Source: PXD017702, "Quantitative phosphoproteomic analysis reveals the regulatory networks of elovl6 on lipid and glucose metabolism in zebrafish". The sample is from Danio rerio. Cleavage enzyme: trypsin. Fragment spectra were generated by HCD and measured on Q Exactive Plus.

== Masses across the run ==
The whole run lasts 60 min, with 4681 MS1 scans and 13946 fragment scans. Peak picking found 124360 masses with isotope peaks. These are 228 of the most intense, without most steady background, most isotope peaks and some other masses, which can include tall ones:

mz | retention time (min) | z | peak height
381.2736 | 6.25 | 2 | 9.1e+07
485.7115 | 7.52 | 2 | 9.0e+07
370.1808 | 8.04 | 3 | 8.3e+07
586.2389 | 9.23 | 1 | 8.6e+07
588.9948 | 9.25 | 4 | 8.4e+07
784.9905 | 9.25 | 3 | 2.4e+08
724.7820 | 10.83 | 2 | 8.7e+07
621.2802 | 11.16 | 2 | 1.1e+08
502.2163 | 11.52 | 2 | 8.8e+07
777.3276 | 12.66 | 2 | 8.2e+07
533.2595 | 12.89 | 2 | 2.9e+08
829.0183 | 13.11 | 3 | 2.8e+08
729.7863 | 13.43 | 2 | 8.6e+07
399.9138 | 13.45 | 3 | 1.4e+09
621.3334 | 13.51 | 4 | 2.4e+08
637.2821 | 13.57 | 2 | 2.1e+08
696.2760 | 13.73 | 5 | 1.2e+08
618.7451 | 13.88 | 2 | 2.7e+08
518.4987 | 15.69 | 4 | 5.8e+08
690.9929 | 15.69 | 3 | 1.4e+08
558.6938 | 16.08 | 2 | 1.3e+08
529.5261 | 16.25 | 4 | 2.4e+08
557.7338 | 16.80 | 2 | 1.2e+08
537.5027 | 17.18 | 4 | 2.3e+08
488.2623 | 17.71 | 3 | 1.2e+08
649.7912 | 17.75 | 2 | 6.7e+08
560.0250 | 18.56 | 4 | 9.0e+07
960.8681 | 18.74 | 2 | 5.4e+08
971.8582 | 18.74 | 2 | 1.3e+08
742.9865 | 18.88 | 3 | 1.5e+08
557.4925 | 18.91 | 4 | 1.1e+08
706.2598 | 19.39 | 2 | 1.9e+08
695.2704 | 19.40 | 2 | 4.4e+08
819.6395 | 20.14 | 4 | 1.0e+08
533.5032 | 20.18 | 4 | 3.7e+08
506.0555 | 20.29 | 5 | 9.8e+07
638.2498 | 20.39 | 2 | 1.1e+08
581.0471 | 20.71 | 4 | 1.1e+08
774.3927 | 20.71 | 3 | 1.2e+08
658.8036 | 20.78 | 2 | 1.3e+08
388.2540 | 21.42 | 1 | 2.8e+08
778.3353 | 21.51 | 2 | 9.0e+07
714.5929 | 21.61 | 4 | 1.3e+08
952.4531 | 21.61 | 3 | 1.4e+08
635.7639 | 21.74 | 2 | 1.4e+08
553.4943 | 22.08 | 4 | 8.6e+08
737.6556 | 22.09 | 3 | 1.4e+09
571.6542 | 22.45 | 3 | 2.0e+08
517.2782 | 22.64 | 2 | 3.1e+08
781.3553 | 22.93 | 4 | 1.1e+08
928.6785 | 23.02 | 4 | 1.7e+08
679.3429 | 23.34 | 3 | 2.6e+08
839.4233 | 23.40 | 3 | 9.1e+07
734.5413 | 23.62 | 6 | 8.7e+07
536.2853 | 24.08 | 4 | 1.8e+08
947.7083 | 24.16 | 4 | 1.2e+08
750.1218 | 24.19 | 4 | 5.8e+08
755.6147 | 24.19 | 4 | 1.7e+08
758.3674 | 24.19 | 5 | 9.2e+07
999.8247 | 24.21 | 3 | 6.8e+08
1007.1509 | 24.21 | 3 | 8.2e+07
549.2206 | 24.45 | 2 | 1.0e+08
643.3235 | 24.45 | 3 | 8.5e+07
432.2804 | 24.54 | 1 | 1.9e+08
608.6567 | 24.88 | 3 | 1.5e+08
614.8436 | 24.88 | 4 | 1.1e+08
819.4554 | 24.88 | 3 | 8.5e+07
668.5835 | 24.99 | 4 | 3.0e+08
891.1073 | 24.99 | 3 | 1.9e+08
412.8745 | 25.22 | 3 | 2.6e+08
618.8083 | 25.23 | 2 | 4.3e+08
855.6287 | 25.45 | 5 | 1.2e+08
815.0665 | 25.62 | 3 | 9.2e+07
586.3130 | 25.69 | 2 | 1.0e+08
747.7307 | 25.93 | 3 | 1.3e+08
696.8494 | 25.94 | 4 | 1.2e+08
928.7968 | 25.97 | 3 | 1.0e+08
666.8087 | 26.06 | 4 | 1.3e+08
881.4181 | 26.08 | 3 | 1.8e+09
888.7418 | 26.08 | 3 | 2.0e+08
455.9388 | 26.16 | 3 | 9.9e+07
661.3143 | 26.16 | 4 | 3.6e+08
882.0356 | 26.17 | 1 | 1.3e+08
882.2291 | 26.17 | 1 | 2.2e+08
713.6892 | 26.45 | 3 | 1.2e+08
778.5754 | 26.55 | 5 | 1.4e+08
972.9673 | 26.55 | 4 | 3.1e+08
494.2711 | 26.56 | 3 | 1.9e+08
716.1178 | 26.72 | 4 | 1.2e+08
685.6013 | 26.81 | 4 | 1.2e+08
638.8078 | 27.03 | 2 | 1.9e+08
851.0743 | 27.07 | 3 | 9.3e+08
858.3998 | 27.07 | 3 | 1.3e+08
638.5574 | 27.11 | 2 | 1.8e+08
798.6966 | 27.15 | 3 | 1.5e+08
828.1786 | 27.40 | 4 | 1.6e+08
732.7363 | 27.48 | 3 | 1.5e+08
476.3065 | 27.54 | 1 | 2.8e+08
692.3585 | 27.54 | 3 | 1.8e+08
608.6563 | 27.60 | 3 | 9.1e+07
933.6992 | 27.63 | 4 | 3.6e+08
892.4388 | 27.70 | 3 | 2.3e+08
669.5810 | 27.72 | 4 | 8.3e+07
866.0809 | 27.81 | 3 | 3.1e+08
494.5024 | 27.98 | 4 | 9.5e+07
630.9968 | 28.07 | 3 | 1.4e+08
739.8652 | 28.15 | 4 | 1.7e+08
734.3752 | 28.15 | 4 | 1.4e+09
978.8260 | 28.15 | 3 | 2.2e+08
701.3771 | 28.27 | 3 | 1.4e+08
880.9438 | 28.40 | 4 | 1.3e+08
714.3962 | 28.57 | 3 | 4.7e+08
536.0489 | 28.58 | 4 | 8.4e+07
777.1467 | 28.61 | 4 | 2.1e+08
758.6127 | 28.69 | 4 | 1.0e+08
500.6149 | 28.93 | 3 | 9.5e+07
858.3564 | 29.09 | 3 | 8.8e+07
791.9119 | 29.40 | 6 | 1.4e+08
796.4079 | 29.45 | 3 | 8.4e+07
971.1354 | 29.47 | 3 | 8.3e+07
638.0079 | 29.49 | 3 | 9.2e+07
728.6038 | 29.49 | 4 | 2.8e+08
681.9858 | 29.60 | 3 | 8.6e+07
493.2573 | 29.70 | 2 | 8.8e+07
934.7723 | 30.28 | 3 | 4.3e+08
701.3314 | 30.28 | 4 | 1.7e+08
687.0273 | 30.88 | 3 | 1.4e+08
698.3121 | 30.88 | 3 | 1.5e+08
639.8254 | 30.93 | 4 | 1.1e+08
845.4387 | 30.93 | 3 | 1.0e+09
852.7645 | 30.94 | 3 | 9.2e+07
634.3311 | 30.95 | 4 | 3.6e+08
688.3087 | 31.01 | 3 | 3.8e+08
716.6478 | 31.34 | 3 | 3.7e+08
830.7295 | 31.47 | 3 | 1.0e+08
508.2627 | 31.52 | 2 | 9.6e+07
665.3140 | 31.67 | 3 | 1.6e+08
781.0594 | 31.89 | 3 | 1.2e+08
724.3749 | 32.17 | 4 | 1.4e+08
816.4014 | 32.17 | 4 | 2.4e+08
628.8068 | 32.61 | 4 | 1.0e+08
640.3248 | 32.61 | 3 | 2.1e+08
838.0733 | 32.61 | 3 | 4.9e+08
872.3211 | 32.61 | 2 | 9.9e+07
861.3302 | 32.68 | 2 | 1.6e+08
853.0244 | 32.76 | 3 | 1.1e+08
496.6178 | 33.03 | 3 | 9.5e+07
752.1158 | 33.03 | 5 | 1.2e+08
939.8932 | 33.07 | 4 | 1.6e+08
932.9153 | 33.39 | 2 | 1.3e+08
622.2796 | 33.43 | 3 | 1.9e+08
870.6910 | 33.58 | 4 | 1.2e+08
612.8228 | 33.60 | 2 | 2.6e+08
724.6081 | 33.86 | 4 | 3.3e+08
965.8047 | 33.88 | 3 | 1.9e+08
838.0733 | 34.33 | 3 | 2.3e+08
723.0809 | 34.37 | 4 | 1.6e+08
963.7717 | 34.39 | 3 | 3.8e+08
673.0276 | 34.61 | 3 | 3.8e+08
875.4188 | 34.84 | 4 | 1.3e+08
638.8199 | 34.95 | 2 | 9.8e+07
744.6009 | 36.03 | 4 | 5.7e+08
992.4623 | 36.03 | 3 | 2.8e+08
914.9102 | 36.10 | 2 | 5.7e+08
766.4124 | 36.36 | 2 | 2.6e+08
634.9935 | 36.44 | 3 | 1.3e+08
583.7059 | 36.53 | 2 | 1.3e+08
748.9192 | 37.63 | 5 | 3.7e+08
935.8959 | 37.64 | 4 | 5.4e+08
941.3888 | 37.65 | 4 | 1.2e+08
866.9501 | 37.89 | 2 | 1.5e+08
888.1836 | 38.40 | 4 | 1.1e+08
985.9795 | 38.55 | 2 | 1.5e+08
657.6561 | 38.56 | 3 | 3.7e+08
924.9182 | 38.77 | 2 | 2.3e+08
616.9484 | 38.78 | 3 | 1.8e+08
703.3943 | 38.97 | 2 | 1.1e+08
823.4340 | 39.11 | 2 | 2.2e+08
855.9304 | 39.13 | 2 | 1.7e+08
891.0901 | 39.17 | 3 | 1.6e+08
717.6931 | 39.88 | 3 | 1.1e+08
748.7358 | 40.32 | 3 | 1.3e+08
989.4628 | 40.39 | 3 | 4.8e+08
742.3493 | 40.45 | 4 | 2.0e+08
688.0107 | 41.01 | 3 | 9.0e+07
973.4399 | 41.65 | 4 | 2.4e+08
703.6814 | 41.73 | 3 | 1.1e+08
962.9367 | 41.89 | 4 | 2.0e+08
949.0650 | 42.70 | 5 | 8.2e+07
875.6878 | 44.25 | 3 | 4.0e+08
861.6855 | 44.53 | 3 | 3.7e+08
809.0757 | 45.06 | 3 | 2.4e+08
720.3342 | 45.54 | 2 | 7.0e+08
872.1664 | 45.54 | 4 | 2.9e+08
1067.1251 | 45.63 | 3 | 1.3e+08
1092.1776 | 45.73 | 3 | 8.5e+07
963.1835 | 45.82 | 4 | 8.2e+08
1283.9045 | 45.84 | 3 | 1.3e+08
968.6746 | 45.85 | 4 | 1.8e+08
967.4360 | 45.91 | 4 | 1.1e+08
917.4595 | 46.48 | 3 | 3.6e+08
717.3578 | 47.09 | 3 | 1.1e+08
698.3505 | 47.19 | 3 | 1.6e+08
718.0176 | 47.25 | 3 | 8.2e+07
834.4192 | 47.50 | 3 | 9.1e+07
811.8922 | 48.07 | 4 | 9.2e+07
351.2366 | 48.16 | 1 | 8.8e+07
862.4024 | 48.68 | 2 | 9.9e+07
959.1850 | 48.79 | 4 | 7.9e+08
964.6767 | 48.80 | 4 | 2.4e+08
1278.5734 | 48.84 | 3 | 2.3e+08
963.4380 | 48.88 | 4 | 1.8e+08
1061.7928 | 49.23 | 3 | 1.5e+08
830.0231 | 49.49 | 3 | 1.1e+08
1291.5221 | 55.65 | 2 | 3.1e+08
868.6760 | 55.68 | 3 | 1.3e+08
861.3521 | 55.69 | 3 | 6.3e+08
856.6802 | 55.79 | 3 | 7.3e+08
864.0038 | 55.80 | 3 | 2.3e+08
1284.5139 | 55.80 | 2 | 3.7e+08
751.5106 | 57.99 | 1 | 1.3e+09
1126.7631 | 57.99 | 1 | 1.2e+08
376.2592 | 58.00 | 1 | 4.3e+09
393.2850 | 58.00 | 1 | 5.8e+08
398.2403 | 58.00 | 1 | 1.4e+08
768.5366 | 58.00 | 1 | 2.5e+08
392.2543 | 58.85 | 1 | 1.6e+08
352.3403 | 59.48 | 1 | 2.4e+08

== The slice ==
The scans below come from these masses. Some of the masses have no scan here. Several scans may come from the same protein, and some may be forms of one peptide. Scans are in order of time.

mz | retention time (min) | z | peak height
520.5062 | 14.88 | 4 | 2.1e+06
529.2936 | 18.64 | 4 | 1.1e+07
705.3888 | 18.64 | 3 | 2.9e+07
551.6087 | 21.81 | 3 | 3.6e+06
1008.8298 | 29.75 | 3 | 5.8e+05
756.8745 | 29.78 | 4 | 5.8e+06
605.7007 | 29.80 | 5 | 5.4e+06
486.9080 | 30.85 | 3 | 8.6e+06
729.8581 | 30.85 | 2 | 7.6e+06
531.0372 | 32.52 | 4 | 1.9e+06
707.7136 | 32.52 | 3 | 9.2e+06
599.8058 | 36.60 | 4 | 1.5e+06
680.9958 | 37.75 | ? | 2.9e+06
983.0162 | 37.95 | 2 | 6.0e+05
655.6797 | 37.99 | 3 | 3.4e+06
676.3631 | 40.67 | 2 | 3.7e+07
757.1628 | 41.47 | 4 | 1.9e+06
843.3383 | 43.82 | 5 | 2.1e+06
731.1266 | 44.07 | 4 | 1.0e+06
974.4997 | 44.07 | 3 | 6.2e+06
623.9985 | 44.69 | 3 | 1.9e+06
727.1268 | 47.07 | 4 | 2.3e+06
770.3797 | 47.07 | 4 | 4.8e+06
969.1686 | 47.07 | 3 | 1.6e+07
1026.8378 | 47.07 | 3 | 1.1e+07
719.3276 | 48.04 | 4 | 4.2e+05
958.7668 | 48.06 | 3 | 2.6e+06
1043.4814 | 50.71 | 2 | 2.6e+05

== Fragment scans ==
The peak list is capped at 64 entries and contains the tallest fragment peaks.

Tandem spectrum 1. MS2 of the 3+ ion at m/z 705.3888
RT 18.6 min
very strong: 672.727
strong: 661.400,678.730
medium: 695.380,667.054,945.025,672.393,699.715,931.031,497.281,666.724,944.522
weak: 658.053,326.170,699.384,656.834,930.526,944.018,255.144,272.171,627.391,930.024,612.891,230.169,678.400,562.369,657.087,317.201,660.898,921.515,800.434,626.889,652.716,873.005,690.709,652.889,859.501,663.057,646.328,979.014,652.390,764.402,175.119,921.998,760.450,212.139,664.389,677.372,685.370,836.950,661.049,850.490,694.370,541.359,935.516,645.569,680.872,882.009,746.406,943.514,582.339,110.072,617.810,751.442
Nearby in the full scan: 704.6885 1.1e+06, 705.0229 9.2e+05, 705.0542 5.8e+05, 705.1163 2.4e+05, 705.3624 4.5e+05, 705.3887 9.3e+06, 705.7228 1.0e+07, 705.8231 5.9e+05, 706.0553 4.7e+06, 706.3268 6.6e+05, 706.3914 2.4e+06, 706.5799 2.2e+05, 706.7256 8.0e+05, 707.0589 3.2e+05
Candidate: [+229.1629]-SPK[+229.1629]PVRES[+79.9663]PTPQPR
Chance of being right: 99%
From: Sickle tail protein homolog isoform X1 (si:ch211-207d6.2, A0AB32TA06)
Peak labels: 175.119 -> y1, 230.169 -> tag ion, 255.144 -> y2-17, 272.171 -> y2, 317.201 -> b1, 497.281 -> y4, 562.369 -> b6(2+), 626.889 -> b7(2+), 627.391 -> b7(2+) isotope, 661.400 -> b8-98(2+), 672.727 -> parent-98(3+), 677.372 -> y6-18, 695.380 -> y6, 699.384 -> parent-18(3+), 699.715 -> parent-17(3+), 760.450 -> b10-98(2+), 764.402 -> y7-98, 800.434 -> b10-18(2+), 850.490 -> y13-98(2+), 873.005 -> b12-98(2+), 921.998 -> b12(2+)

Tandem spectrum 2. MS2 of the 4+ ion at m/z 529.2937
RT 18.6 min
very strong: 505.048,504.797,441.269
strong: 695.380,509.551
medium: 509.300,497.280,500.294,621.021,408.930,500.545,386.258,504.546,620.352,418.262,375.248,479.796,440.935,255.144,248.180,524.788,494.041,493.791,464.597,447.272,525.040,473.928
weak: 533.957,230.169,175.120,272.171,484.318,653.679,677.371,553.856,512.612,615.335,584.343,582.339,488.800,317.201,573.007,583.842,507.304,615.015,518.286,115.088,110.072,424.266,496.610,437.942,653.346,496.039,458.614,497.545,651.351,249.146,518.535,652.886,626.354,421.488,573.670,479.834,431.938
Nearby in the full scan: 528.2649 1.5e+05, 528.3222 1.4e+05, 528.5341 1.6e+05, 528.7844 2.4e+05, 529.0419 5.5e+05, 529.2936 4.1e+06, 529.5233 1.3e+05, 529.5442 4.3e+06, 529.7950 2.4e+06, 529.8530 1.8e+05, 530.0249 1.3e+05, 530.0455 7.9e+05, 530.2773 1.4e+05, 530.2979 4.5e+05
The same neutral mass as scan 1, in a different charge state and at about the same time. Recurring here: scan 1's b1, y1, y2, y4 and y6.
Candidate: [+229.1629]-SPK[+229.1629]PVRES[+79.9663]PTPQPR
Chance of being right: 98%
From: Sickle tail protein homolog isoform X1 (si:ch211-207d6.2, A0AB32TA06)
Peak labels: 175.120 -> y1, 230.169 -> tag ion, 249.146 -> y4(2+), 255.144 -> y2-17, 272.171 -> y2, 317.201 -> b1, 375.248 -> b6(3+), 386.258 -> b3(2+), 418.262 -> b7(3+), 473.928 -> b8(3+), 484.318 -> b5(2+), 497.280 -> y4, 504.797 -> parent-98(4+), 505.048 -> parent-98(4+) isotope, 524.788 -> parent-18(4+), 525.040 -> parent-17(4+), 553.856 -> b6-17(2+), 677.371 -> y6-18, 695.380 -> y6

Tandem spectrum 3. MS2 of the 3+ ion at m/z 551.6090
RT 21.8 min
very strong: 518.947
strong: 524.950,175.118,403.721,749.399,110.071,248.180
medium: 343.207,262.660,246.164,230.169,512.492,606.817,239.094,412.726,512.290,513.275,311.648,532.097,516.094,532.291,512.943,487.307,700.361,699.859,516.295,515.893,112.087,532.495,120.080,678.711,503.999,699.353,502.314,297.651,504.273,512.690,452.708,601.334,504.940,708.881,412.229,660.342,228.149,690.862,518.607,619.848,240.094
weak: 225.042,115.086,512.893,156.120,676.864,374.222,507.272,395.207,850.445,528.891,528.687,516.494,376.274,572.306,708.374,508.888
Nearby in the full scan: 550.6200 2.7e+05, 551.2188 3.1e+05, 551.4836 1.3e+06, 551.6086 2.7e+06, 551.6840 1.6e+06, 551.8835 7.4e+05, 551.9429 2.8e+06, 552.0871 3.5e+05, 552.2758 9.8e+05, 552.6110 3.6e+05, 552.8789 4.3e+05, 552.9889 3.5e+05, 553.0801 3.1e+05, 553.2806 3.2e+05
Candidate: [+229.1629]-GSLFDTHRS[+79.9663]PAR
Chance of being right: 99%
From: ATPase family AAA domain-containing protein 2 (atad2b, A0AB13A7R6)
Peak labels: 110.071 -> imm(H), 112.087 -> imm(R-17), 120.080 -> imm(F), 175.118 -> y1, 230.169 -> tag ion, 343.207 -> y3, 374.222 -> b2, 403.721 -> y7-98(2+), 412.229 -> y4-98, 452.708 -> y7(2+), 487.307 -> b3, 518.947 -> parent-98(3+), 572.306 -> b8(2+), 606.817 -> b9-98(2+), 690.862 -> b11-98(2+), 749.399 -> b5, 850.445 -> b6

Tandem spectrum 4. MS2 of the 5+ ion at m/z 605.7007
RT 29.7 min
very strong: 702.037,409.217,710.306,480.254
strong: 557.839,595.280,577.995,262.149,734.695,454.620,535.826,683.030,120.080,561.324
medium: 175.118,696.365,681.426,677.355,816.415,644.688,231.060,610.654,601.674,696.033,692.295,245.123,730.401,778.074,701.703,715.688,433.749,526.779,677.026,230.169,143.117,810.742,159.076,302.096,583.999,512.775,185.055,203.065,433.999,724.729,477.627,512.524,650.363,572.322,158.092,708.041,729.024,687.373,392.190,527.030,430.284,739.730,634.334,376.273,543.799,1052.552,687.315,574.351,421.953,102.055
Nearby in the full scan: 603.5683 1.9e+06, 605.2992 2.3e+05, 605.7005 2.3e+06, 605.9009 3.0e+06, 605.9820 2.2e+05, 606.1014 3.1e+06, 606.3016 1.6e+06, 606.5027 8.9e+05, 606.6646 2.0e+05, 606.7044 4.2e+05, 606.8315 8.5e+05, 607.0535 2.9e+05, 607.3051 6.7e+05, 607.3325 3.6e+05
Candidate: [+229.1629]-RRPIK[+229.1629]HDS[+79.9663]WDAEDGLDDAFSR
Chance of being right: 99%
From: Low density lipoprotein receptor adapter protein 1 isoform X1 (si:dkey-71h2.2, A0A2R8PYX4)
Peak labels: 102.055 -> imm(E), 120.080 -> imm(F), 158.092 -> y1-17, 175.118 -> y1, 203.065 -> internal-DD-28, 230.169 -> tag ion, 231.060 -> internal-DD, 245.123 -> y2-17, 262.149 -> y2, 302.096 -> internal-EDG, 392.190 -> y3-17, 409.217 -> y3, 454.620 -> b7(3+), 480.254 -> y4, 595.280 -> y5, 610.654 -> b10(3+), 634.334 -> b11(3+), 681.426 -> b7(2+), 692.295 -> y6-18, 710.306 -> y6, 715.688 -> b13(3+), 734.695 -> b14(3+), 1052.552 -> b14-98(2+)

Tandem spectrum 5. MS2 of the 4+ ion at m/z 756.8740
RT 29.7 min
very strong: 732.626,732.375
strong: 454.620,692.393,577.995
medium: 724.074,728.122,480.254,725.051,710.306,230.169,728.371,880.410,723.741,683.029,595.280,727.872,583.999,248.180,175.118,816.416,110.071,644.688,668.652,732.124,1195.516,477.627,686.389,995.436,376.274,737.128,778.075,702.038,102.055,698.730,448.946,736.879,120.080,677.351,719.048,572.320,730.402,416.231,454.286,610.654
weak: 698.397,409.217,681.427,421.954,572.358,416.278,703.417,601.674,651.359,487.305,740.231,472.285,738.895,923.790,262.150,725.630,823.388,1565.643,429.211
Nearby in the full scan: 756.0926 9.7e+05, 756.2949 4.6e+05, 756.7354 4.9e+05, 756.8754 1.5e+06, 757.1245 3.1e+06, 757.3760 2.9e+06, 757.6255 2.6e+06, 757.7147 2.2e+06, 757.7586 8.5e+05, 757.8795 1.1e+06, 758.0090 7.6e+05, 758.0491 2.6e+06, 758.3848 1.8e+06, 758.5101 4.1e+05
The same neutral mass as scan 4, at another charge and at about the same time. Recurring here: that scan's b7(3+), b10(3+), y1, y2, y3, y4, y5 and y6.
Candidate: [+229.1629]-RRPIK[+229.1629]HDS[+79.9663]WDAEDGLDDAFSR
Chance of being right: 99%
From: Low density lipoprotein receptor adapter protein 1 isoform X1 (si:dkey-71h2.2, A0A2R8PYX4)
Peak labels: 102.055 -> imm(E), 110.071 -> imm(H), 120.080 -> imm(F), 175.118 -> y1, 230.169 -> tag ion, 262.150 -> y2, 409.217 -> y3, 416.278 -> b6(3+), 454.620 -> b7(3+), 480.254 -> y4, 595.280 -> y5, 610.654 -> b10(3+), 677.351 -> b12(3+), 681.427 -> b7(2+), 710.306 -> y6, 732.375 -> parent-98(4+), 732.626 -> parent-98(4+) isotope, 823.388 -> y7, 880.410 -> y8, 995.436 -> y9, 1195.516 -> y11, 1565.643 -> y14-98

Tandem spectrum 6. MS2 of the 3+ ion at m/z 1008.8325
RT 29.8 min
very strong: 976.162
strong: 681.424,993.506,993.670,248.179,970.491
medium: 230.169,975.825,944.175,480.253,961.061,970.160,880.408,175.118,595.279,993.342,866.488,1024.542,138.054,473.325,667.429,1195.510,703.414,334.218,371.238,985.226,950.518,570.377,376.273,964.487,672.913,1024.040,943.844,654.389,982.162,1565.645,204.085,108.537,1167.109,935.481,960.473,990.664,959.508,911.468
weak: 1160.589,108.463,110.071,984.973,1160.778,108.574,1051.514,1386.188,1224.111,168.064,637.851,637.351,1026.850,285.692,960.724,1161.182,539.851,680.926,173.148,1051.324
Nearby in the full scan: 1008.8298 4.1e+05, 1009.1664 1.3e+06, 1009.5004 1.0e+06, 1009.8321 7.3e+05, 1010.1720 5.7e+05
Same neutral mass as scan 4, at another charge and at about the same time. Recurring here: scan 4's b7(2+), y1, y4 and y5.
Candidate: [+229.1629]-RRPIK[+229.1629]HDS[+79.9663]WDAEDGLDDAFSR
Chance of being right: 90%
From: Low density lipoprotein receptor adapter protein 1 isoform X1 (si:dkey-71h2.2, A0A2R8PYX4)
Peak labels: 110.071 -> imm(H), 175.118 -> y1, 230.169 -> tag ion, 480.253 -> y4, 595.279 -> y5, 672.913 -> b7-17(2+), 681.424 -> b7(2+), 866.488 -> b10-98(2+), 880.408 -> y8, 976.162 -> parent-98(3+), 1024.040 -> b13-98(2+), 1024.542 -> b13-98(2+) isotope, 1195.510 -> y11, 1224.111 -> b17-98(2+), 1565.645 -> y14-98

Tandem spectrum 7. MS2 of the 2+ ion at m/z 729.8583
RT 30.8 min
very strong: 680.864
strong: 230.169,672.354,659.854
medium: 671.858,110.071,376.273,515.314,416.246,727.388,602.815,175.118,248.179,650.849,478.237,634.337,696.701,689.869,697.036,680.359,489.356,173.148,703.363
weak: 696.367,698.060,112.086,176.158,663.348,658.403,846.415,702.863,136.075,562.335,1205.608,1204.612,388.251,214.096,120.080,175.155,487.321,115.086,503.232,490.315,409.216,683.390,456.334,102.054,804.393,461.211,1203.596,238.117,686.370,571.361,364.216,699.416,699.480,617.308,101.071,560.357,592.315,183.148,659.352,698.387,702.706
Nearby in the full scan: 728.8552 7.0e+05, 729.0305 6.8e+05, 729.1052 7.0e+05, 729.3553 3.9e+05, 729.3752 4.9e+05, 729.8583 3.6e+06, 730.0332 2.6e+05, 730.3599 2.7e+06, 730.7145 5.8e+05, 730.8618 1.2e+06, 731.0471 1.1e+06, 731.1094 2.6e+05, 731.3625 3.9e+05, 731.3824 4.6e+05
Candidate: [+229.1629]-WVPDRS[+79.9663]FSR
Chance of being right: 95%
Other contenders: [+229.1629]-WVPDRSFS[+79.9663]R (5%)
Localization is not certain.
From: adenylate cyclase (adcy6b, A0A8M1RMQ6)
Peak labels, assuming the first: 112.086 -> imm(R-17), 120.080 -> imm(F), 175.118 -> y1, 230.169 -> tag ion, 388.251 -> a1, 409.216 -> y3, 416.246 -> b1, 478.237 -> y4-98, 487.321 -> a2, 515.314 -> b2, 634.337 -> y5-98, 680.864 -> parent-98(2+), 727.388 -> b4, 846.415 -> y7-98

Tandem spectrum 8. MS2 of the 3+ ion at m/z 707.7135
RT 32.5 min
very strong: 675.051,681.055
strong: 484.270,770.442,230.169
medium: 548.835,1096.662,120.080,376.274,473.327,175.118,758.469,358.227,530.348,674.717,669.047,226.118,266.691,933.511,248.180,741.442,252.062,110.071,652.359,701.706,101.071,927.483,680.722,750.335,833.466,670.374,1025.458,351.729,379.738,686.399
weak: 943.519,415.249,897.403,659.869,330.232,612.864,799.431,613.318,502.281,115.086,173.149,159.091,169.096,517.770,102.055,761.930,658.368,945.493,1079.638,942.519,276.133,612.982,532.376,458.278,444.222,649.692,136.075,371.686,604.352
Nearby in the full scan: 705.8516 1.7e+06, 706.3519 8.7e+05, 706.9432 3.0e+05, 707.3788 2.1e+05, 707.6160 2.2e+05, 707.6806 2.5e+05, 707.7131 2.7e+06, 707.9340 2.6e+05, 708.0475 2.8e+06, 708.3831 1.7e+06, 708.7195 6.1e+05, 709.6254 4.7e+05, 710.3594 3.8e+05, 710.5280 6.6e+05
Candidate: [+229.1629]-QGS[+79.9663]PAFQPQLPEK[+229.1629]R
Chance of being right: 99%
From: Tensin-1 isoform X1 (tns1b, A0A8M9PT37)
Peak labels: 101.071 -> imm(Q), 102.055 -> imm(E), 120.080 -> imm(F), 169.096 -> internal-PA, 175.118 -> y1, 226.118 -> internal-QP, 230.169 -> tag ion, 266.691 -> y2(2+), 276.133 -> internal-FQ, 330.232 -> a1, 358.227 -> b1, 379.738 -> y4(2+), 415.249 -> b2, 444.222 -> internal-PAFQ, 484.270 -> b3-98, 532.376 -> y2, 548.835 -> y7(2+), 604.352 -> y8-17(2+), 612.864 -> y8(2+), 652.359 -> b5-98, 675.051 -> parent-98(3+), 686.399 -> y9(2+), 701.706 -> parent-18(3+), 741.442 -> y4-17, 750.335 -> b5, 758.469 -> y4, 761.930 -> y11-17(2+), 770.442 -> y11(2+), 799.431 -> b6-98, 833.466 -> y13-98(2+), 897.403 -> b6, 927.483 -> b7-98, 1025.458 -> b7, 1079.638 -> y7-17, 1096.662 -> y7

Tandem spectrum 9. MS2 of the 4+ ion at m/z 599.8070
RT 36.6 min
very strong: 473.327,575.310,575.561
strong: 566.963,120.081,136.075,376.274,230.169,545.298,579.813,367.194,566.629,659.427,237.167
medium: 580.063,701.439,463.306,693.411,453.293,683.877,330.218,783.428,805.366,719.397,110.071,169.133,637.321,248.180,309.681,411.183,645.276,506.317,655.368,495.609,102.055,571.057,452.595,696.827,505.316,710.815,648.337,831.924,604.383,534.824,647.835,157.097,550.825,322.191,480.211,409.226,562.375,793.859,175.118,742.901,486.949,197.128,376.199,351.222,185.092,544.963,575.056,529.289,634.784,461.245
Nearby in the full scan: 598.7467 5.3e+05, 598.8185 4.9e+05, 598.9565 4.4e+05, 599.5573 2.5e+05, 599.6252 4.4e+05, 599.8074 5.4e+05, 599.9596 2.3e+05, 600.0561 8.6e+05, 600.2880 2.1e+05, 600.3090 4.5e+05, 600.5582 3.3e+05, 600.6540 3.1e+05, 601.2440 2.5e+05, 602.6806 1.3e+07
Candidate: no confident match

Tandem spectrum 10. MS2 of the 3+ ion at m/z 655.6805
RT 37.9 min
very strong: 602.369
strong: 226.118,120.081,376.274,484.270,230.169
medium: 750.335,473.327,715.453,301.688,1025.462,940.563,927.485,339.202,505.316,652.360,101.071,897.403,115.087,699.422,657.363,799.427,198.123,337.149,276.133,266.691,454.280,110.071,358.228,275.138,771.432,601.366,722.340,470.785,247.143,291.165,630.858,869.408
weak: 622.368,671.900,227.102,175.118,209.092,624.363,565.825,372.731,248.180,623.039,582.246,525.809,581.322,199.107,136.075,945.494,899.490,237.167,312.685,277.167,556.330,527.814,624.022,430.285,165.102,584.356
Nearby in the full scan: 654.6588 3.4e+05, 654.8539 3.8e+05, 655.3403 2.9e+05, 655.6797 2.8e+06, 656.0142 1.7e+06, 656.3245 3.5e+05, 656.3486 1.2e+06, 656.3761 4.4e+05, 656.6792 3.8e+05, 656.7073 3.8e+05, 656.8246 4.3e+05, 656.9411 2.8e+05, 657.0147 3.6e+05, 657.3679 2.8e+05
Relative to scan 8, the neutral mass is about 156.10 Da lighter. Recurring here: that scan's b1, b5, b6 and b7. Shifted by that mass, divided by the ion's charge: scan 8's y2 to 376.274 (y1 here), y4 to 602.369 (y3 here), y4(2+) to 301.688 (y3(2+) here), y7 to 940.563 (y6 here), y7(2+) to 470.785 (y6(2+) here).
Candidate: [+229.1629]-QGS[+79.9663]PAFQPQLPEK[+229.1629]
Chance of being right: 99%
From: Tensin-1 isoform X1 (tns1b, A0A8M9PT37)
Peak labels: 101.071 -> imm(Q), 120.081 -> imm(F), 198.123 -> internal-QP-28, 199.107 -> internal-PE-28, 209.092 -> internal-PE-18, 226.118 -> internal-QP, 227.102 -> internal-PE, 230.169 -> tag ion, 276.133 -> internal-FQ, 301.688 -> y3(2+), 339.202 -> internal-PQL, 358.228 -> b1, 376.274 -> y1, 470.785 -> y6(2+), 484.270 -> b3-98, 505.316 -> y2, 525.809 -> y7-18(2+), 581.322 -> b4-98, 582.246 -> b3, 584.356 -> y3-18, 602.369 -> y3, 652.360 -> b5-98, 715.453 -> y4, 722.340 -> a5, 750.335 -> b5, 799.427 -> b6-98, 869.408 -> a6, 897.403 -> b6, 927.485 -> b7-98, 940.563 -> y6, 1025.462 -> b7

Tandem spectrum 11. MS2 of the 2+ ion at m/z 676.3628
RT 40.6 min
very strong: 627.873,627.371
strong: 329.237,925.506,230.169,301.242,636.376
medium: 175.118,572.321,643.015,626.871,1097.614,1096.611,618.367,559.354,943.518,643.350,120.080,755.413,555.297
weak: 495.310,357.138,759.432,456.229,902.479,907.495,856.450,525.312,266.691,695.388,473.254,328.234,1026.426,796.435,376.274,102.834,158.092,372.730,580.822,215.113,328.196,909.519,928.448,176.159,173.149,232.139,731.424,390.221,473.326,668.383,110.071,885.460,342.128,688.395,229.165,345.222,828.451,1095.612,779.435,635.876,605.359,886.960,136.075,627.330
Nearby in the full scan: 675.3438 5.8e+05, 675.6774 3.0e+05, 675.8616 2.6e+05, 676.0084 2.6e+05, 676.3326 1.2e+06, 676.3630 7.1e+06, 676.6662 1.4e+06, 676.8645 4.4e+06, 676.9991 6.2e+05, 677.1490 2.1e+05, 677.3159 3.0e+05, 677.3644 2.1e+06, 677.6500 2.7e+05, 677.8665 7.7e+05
Candidate: [+229.1629]-VPS[+79.9663]AETILGR
Chance of being right: 99%
From: CD74 molecule, major histocompatibility complex, class II invariant chain a (cd74a, Q9PUT2)
Peak labels: 158.092 -> y1-17, 175.118 -> y1, 215.113 -> y2-17, 230.169 -> tag ion, 232.139 -> y2, 301.242 -> a1, 328.196 -> y3-17, 329.237 -> b1, 345.222 -> y3, 495.310 -> b3-98, 559.354 -> y5, 627.371 -> parent-98(2+), 627.873 -> parent-98(2+) isotope, 688.395 -> y6, 695.388 -> b5-98, 759.432 -> y7, 796.435 -> b6-98, 828.451 -> y8-98, 909.519 -> b7-98, 925.506 -> y9-98

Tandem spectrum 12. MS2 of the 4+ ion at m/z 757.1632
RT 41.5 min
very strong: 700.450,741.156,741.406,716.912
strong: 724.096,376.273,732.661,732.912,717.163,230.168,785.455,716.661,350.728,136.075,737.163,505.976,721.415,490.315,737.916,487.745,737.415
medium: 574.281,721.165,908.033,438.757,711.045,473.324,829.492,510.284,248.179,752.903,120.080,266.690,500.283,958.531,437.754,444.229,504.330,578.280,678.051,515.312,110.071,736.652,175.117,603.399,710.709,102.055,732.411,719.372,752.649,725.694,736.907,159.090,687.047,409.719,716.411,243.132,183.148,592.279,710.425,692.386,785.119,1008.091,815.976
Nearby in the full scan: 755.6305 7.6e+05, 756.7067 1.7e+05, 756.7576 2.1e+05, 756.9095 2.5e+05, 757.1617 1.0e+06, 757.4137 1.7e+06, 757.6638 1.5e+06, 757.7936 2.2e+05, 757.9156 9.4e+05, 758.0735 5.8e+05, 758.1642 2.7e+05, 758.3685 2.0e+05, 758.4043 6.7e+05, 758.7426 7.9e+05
Candidate: [+229.1629]-M[+15.9949]QS[+79.9663]PELTVALDK[+229.1629]ELSPAEK[+229.1629]R
Chance of being right: 90%
From: Protein scribble homolog (scrib, Q4H4B6)
Peak labels: 102.055 -> imm(E), 175.117 -> y1, 230.168 -> tag ion, 266.690 -> y2(2+), 505.976 -> y9(3+), 515.312 -> y7(2+), 574.281 -> b3-98, 732.661 -> parent-98(4+), 732.912 -> parent-98(4+) isotope, 741.156 -> parent-64(4+), 741.406 -> parent-64(4+) isotope, 752.649 -> parent-18(4+), 752.903 -> parent-17(4+), 785.455 -> y17(3+), 815.976 -> y10(2+), 908.033 -> y12(2+), 1008.091 -> y14(2+)

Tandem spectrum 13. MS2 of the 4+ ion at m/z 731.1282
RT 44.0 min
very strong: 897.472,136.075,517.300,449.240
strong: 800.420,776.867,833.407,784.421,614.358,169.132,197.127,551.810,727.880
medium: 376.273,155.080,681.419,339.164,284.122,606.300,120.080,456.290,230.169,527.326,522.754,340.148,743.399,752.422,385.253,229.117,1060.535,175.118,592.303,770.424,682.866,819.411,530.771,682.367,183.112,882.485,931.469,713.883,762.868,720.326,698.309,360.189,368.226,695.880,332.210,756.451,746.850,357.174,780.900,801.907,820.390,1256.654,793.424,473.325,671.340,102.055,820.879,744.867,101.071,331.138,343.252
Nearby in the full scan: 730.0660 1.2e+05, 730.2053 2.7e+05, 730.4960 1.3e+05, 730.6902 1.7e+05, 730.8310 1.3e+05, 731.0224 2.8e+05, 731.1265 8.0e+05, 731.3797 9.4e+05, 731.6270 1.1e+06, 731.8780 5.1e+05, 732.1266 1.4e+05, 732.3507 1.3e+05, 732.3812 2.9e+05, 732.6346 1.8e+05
Candidate: [+229.1629]-LEQRPNS[+79.9663]M[+15.9949]TGLIPVYPGESAAPIR
Chance of being right: 95%
From: Protein scribble homolog (scrib, Q4H4B6)
Peak labels: 101.071 -> imm(Q), 102.055 -> imm(E), 136.075 -> imm(Y), 155.080 -> internal-PG, 169.132 -> internal-PV-28, 175.118 -> y1, 197.127 -> internal-PV, 230.169 -> tag ion, 284.122 -> internal-PGE, 343.252 -> b1, 360.189 -> internal-PVY, 368.226 -> y3-17, 385.253 -> y3, 449.240 -> y9(2+), 456.290 -> y4, 527.326 -> y5, 530.771 -> y10(2+), 592.303 -> b8-98(2+), 614.358 -> y6, 671.340 -> b10-98(2+), 720.326 -> b10(2+), 727.880 -> b11-98(2+), 743.399 -> y7, 756.451 -> b4, 770.424 -> y15(2+), 776.867 -> b11(2+), 784.421 -> b12-98(2+), 800.420 -> y8, 833.407 -> b12(2+), 882.485 -> b14-98(2+), 897.472 -> y9, 931.469 -> b14(2+), 1060.535 -> y10, 1256.654 -> y12

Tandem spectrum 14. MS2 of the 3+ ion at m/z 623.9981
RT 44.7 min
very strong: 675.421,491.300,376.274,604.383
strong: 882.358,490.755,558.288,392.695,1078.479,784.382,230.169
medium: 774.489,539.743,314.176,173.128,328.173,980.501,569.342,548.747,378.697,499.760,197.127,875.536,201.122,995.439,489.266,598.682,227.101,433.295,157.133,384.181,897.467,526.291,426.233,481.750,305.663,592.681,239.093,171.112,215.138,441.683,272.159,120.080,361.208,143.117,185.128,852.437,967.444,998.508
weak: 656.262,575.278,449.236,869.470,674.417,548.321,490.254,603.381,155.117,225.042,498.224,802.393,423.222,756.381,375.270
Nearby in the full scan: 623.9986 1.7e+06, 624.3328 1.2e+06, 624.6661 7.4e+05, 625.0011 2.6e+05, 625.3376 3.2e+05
Candidate: [+229.1629]-MQS[+79.9663]PELTVALDK[+229.1629]
Chance of being right: 99%
From: Protein scribble homolog (scrib, Q4H4B6)
Peak labels: 143.117 -> internal-VA-28, 157.133 -> internal-AL-28, 171.112 -> internal-VA, 173.128 -> internal-TV-28, 185.128 -> internal-AL, 197.127 -> internal-LT-18, 201.122 -> internal-TV, 215.138 -> internal-LT, 227.101 -> internal-PE, 230.169 -> tag ion, 272.159 -> internal-TVA, 361.208 -> b1, 376.274 -> y1, 489.266 -> b2, 491.300 -> y2, 558.288 -> b3-98, 604.383 -> y3, 656.262 -> b3, 675.421 -> y4, 774.489 -> y5, 784.382 -> b5-98, 875.536 -> y6, 882.358 -> b5, 897.467 -> b6-98, 967.444 -> a6, 995.439 -> b6, 998.508 -> b7-98, 1078.479 -> b7-18

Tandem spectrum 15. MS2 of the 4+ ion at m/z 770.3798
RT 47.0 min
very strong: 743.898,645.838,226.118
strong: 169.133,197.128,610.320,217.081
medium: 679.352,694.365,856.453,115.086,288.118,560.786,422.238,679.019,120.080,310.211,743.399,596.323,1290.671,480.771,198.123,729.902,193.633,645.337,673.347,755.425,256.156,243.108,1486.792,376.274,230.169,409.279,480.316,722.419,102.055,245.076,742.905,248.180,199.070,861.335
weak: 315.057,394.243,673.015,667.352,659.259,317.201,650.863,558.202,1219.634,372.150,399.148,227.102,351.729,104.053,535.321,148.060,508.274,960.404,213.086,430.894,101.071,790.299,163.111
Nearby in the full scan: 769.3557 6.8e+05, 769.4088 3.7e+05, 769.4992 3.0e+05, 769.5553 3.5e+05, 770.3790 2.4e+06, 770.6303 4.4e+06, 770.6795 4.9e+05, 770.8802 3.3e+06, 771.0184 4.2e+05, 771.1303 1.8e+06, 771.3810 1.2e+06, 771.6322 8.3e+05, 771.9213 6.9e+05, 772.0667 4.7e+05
Candidate: [+229.1629]-K[+229.1629]EEDC[+57.0215]VAPVPQPVIVAMNQEAS[+79.9663]E
Chance of being right: 99%
From: Forkhead box K1 (foxk1, Q7SYM1)
Peak labels: 101.071 -> imm(Q), 102.055 -> imm(E), 104.053 -> imm(M), 148.060 -> y1, 169.133 -> internal-PV-28, 197.128 -> internal-PV, 198.123 -> internal-PQ-28, 217.081 -> y2-98, 226.118 -> internal-PQ, 230.169 -> tag ion, 243.108 -> internal-NQ, 245.076 -> internal-ED, 288.118 -> y3-98, 310.211 -> internal-PVI, 315.057 -> y2, 372.150 -> internal-NQE, 409.279 -> internal-PVIV, 422.238 -> internal-PVPQ, 480.316 -> internal-PVIVA, 480.771 -> b4(2+), 535.321 -> internal-PQPVI, 560.786 -> b5(2+), 610.320 -> b6(2+), 645.838 -> b7(2+), 659.259 -> y6-98, 694.365 -> b8(2+), 743.898 -> b9(2+), 790.299 -> y7-98, 856.453 -> b11(2+), 861.335 -> y8-98, 960.404 -> y9-98, 1219.634 -> b6, 1290.671 -> b7, 1486.792 -> b9

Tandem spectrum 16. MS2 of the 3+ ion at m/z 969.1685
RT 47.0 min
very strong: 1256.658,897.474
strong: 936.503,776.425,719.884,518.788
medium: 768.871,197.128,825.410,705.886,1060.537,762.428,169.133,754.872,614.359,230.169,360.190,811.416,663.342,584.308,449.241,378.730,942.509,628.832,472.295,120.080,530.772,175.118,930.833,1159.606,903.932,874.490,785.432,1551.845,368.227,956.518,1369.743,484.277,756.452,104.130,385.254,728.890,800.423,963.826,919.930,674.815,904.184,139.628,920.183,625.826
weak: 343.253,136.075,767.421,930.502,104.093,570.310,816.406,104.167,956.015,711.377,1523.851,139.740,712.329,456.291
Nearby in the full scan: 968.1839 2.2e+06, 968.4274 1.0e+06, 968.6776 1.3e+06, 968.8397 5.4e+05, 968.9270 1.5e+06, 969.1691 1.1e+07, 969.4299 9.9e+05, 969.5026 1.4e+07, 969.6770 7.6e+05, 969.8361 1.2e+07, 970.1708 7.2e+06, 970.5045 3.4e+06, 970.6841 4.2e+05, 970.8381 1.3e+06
Relative to scan 13, the neutral mass is about 16.00 Da lighter. Recurring here: scan 13's y4, y6, y8, y9, y9(2+), y10, y10(2+) and y12. Shifted by that mass, divided by the ion's charge: that scan's b10(2+) to 712.329, b11(2+) to 768.871, b12(2+) to 825.410.
Candidate: [+229.1629]-LEQRPNS[+79.9663]MTGLIPVYPGESAAPIR
Chance of being right: 99%
From: Protein scribble homolog (scrib, Q4H4B6)
Peak labels: 136.075 -> imm(Y), 169.133 -> internal-PV-28, 175.118 -> y1, 197.128 -> internal-PV, 230.169 -> tag ion, 343.253 -> b1, 360.190 -> internal-PVY, 368.227 -> y3-17, 378.730 -> b4(2+), 385.254 -> y3, 449.241 -> y9(2+), 456.291 -> y4, 472.295 -> b2, 484.277 -> b6(2+), 518.788 -> b7-98(2+), 530.772 -> y10(2+), 584.308 -> b8-98(2+), 614.359 -> y6, 628.832 -> y12(2+), 663.342 -> b10-98(2+), 674.815 -> b9-18(2+), 712.329 -> b10(2+), 719.884 -> b11-98(2+), 756.452 -> b4, 768.871 -> b11(2+), 776.425 -> b12-98(2+), 800.423 -> y8, 816.406 -> b12-18(2+), 825.410 -> b12(2+), 874.490 -> b14-98(2+), 897.474 -> y9, 936.503 -> parent-98(3+), 956.015 -> b15-98(2+), 956.518 -> b15-98(2+) isotope, 1060.537 -> y10, 1159.606 -> y11, 1256.658 -> y12, 1369.743 -> y13, 1551.845 -> b12-98

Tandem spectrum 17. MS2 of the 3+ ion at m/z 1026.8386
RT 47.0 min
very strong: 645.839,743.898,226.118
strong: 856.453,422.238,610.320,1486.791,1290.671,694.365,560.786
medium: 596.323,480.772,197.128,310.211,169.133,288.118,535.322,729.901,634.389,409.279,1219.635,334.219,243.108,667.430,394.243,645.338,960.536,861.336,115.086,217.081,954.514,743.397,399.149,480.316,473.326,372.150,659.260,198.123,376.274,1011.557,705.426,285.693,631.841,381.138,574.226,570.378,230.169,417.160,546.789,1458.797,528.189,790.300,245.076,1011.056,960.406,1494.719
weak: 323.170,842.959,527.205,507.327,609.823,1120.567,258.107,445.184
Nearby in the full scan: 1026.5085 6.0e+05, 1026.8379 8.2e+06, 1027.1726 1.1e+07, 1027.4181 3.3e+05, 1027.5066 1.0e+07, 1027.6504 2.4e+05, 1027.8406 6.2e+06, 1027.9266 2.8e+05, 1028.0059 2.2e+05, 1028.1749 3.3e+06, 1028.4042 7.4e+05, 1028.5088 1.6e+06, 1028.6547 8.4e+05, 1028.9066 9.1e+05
Same neutral mass as scan 15, at another charge and at about the same time. The peaks in common include that scan's b6, b6(2+), b7, b7(2+), b8(2+), b9, b9(2+) and b11(2+).
Candidate: [+229.1629]-K[+229.1629]EEDC[+57.0215]VAPVPQPVIVAMNQEAS[+79.9663]E
Chance of being right: 99%
From: Forkhead box K1 (foxk1, Q7SYM1)
Peak labels: 169.133 -> internal-PV-28, 197.128 -> internal-PV, 198.123 -> internal-PQ-28, 217.081 -> y2-98, 226.118 -> internal-PQ, 230.169 -> tag ion, 243.108 -> internal-NQ, 245.076 -> internal-ED, 258.107 -> internal-QE, 288.118 -> y3-98, 310.211 -> internal-PVI, 323.170 -> internal-PQP, 372.150 -> internal-NQE, 409.279 -> internal-PVIV, 417.160 -> y4-98, 422.238 -> internal-PVPQ, 445.184 -> internal-AMNQ, 480.316 -> internal-PVIVA, 480.772 -> b4(2+), 535.322 -> internal-PQPVI, 560.786 -> b5(2+), 610.320 -> b6(2+), 634.389 -> internal-PQPVIV, 645.839 -> b7(2+), 659.260 -> y6-98, 694.365 -> b8(2+), 743.898 -> b9(2+), 790.300 -> y7-98, 856.453 -> b11(2+), 861.336 -> y8-98, 954.514 -> b13(2+), 960.406 -> y9-98, 960.536 -> b4, 1011.056 -> b14(2+), 1011.557 -> b14(2+) isotope, 1120.567 -> b5, 1219.635 -> b6, 1290.671 -> b7, 1458.797 -> a9, 1486.791 -> b9, 1494.719 -> y14-98

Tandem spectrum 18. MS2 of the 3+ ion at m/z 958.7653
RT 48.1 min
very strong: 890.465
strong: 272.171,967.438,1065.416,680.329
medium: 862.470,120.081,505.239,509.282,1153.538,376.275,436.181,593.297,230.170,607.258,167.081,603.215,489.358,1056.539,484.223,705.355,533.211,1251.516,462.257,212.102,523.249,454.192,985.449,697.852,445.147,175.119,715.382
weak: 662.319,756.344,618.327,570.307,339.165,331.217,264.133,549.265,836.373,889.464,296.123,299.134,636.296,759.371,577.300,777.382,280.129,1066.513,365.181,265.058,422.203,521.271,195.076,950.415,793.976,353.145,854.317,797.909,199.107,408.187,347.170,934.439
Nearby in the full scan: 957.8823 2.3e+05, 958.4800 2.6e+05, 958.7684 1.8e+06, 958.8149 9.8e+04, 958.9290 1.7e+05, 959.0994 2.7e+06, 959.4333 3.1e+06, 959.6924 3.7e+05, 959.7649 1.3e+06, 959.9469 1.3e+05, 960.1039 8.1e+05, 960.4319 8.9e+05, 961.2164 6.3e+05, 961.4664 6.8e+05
Candidate: [+229.1629]-TMMSPLPS[+79.9663]PTGTISVPNSC[+57.0215]PAS[+79.9663]PR
Chance of being right: 95%
From: Forkhead box K1 (foxk1, Q7SYM1)
Peak labels: 175.119 -> y1, 199.107 -> internal-PT, 212.102 -> internal-PN, 230.170 -> tag ion, 265.058 -> internal-PS[+79.9663], 272.171 -> y2, 299.134 -> internal-PNS, 331.217 -> b1, 462.257 -> b2, 484.223 -> y9-98(2+), 509.282 -> y5-98, 533.211 -> y9(2+), 593.297 -> b3, 607.258 -> y5, 662.319 -> b4-18, 680.329 -> b4, 756.344 -> y7-98, 759.371 -> b5-18, 777.382 -> b5, 854.317 -> y7, 862.470 -> a6, 890.465 -> b6, 967.438 -> y9-98, 1056.539 -> b8-98, 1065.416 -> y9, 1066.513 -> y10-98, 1153.538 -> y11-98, 1251.516 -> y11

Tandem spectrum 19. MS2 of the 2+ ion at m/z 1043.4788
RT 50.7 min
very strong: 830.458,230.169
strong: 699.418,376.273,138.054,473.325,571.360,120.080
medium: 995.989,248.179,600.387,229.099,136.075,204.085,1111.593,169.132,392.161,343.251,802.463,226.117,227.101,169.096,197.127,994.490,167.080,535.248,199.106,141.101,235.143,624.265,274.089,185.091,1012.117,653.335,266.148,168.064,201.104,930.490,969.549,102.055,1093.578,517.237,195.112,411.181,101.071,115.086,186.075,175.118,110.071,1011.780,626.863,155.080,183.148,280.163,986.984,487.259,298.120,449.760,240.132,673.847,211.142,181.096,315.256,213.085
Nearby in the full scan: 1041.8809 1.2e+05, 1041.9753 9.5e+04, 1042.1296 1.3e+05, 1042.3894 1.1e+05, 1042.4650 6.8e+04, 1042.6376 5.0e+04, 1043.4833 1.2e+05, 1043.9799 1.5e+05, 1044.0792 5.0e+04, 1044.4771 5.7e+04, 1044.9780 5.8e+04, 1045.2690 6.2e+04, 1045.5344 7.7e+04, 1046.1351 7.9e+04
Candidate: [+229.1629]-ILDQMPPSPSS[+79.9663]PMYVD
Chance of being right: 75%
Other contenders: [+229.1629]-ILDQMPPSPS[+79.9663]SPMYVD (10%)
Localization is not certain.
From: Dual specificity mitogen-activated protein kinase kinase 4a isoform X3 (map2k4a, A0AC58IIY8)
Peak labels, assuming the first: 101.071 -> imm(Q), 136.075 -> imm(Y), 230.169 -> tag ion, 315.256 -> a1, 343.251 -> b1, 392.161 -> internal-PMY, 571.360 -> b3, 624.265 -> y5, 699.418 -> b4, 802.463 -> a5, 830.458 -> b5, 994.490 -> parent-98(2+), 1093.578 -> b8-18, 1111.593 -> b8

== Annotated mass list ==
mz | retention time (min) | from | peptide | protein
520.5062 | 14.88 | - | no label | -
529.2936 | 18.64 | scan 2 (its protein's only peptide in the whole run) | [+229.1629]-SPK[+229.1629]PVRES[+79.9663]PTPQPR | si:ch211-207d6.2 (rests on one peptide)
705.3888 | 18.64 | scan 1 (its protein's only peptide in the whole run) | [+229.1629]-SPK[+229.1629]PVRES[+79.9663]PTPQPR | si:ch211-207d6.2 (rests on one peptide)
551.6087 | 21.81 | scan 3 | [+229.1629]-GSLFDTHRS[+79.9663]PAR | atad2b
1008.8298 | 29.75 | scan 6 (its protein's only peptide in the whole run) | [+229.1629]-RRPIK[+229.1629]HDS[+79.9663]WDAEDGLDDAFSR | si:dkey-71h2.2 (rests on one peptide)
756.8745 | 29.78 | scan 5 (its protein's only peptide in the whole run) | [+229.1629]-RRPIK[+229.1629]HDS[+79.9663]WDAEDGLDDAFSR | si:dkey-71h2.2 (rests on one peptide)
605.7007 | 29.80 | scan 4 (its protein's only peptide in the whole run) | [+229.1629]-RRPIK[+229.1629]HDS[+79.9663]WDAEDGLDDAFSR | si:dkey-71h2.2 (rests on one peptide)
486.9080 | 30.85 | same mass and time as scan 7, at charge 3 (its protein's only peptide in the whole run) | [+229.1629]-WVPDRS[+79.9663]FSR (site uncertain) | adcy6b (rests on one peptide)
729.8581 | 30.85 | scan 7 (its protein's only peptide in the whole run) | [+229.1629]-WVPDRS[+79.9663]FSR (site uncertain) | adcy6b (rests on one peptide)
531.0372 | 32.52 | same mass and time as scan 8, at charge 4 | [+229.1629]-QGS[+79.9663]PAFQPQLPEK[+229.1629]R | tns1b
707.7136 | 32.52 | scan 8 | [+229.1629]-QGS[+79.9663]PAFQPQLPEK[+229.1629]R | tns1b
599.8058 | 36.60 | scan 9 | no label | -
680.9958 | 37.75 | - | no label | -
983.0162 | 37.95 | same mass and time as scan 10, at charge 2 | [+229.1629]-QGS[+79.9663]PAFQPQLPEK[+229.1629] | tns1b
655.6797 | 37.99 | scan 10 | [+229.1629]-QGS[+79.9663]PAFQPQLPEK[+229.1629] | tns1b
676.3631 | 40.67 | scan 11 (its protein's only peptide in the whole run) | [+229.1629]-VPS[+79.9663]AETILGR | cd74a (rests on one peptide)
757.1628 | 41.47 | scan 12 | [+229.1629]-M[+15.9949]QS[+79.9663]PELTVALDK[+229.1629]ELSPAEK[+229.1629]R | scrib
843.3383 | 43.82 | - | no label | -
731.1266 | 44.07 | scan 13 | [+229.1629]-LEQRPNS[+79.9663]M[+15.9949]TGLIPVYPGESAAPIR | scrib
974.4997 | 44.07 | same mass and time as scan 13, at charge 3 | [+229.1629]-LEQRPNS[+79.9663]M[+15.9949]TGLIPVYPGESAAPIR | scrib
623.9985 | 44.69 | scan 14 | [+229.1629]-MQS[+79.9663]PELTVALDK[+229.1629] | scrib
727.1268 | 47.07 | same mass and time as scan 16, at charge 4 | [+229.1629]-LEQRPNS[+79.9663]MTGLIPVYPGESAAPIR | scrib
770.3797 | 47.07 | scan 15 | [+229.1629]-K[+229.1629]EEDC[+57.0215]VAPVPQPVIVAMNQEAS[+79.9663]E | foxk1
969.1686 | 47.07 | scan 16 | [+229.1629]-LEQRPNS[+79.9663]MTGLIPVYPGESAAPIR | scrib
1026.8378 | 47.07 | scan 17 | [+229.1629]-K[+229.1629]EEDC[+57.0215]VAPVPQPVIVAMNQEAS[+79.9663]E | foxk1
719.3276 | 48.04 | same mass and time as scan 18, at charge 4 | [+229.1629]-TMMSPLPS[+79.9663]PTGTISVPNSC[+57.0215]PAS[+79.9663]PR | foxk1
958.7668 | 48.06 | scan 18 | [+229.1629]-TMMSPLPS[+79.9663]PTGTISVPNSC[+57.0215]PAS[+79.9663]PR | foxk1
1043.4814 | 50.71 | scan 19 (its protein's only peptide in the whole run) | [+229.1629]-ILDQMPPSPSS[+79.9663]PMYVD (site uncertain) | map2k4a (rests on one peptide)

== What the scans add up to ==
- Scans 8 and 10: 2 peptides of Tensin-1 isoform X1 (tns1b, A0A8M9PT37). These scans cover residues 1469-1482 of its 1830 residues.
- Scans 12, 13, 14 and 16: 3 peptides of Protein scribble homolog (scrib, Q4H4B6). These scans cover residues 1536-1559 and 1573-1592 of its 1724 residues.
- Scans 15, 17 and 18: 2 peptides of Forkhead box K1 (foxk1, Q7SYM1). These scans cover residues 189-212 and 617-639 of its 639 residues.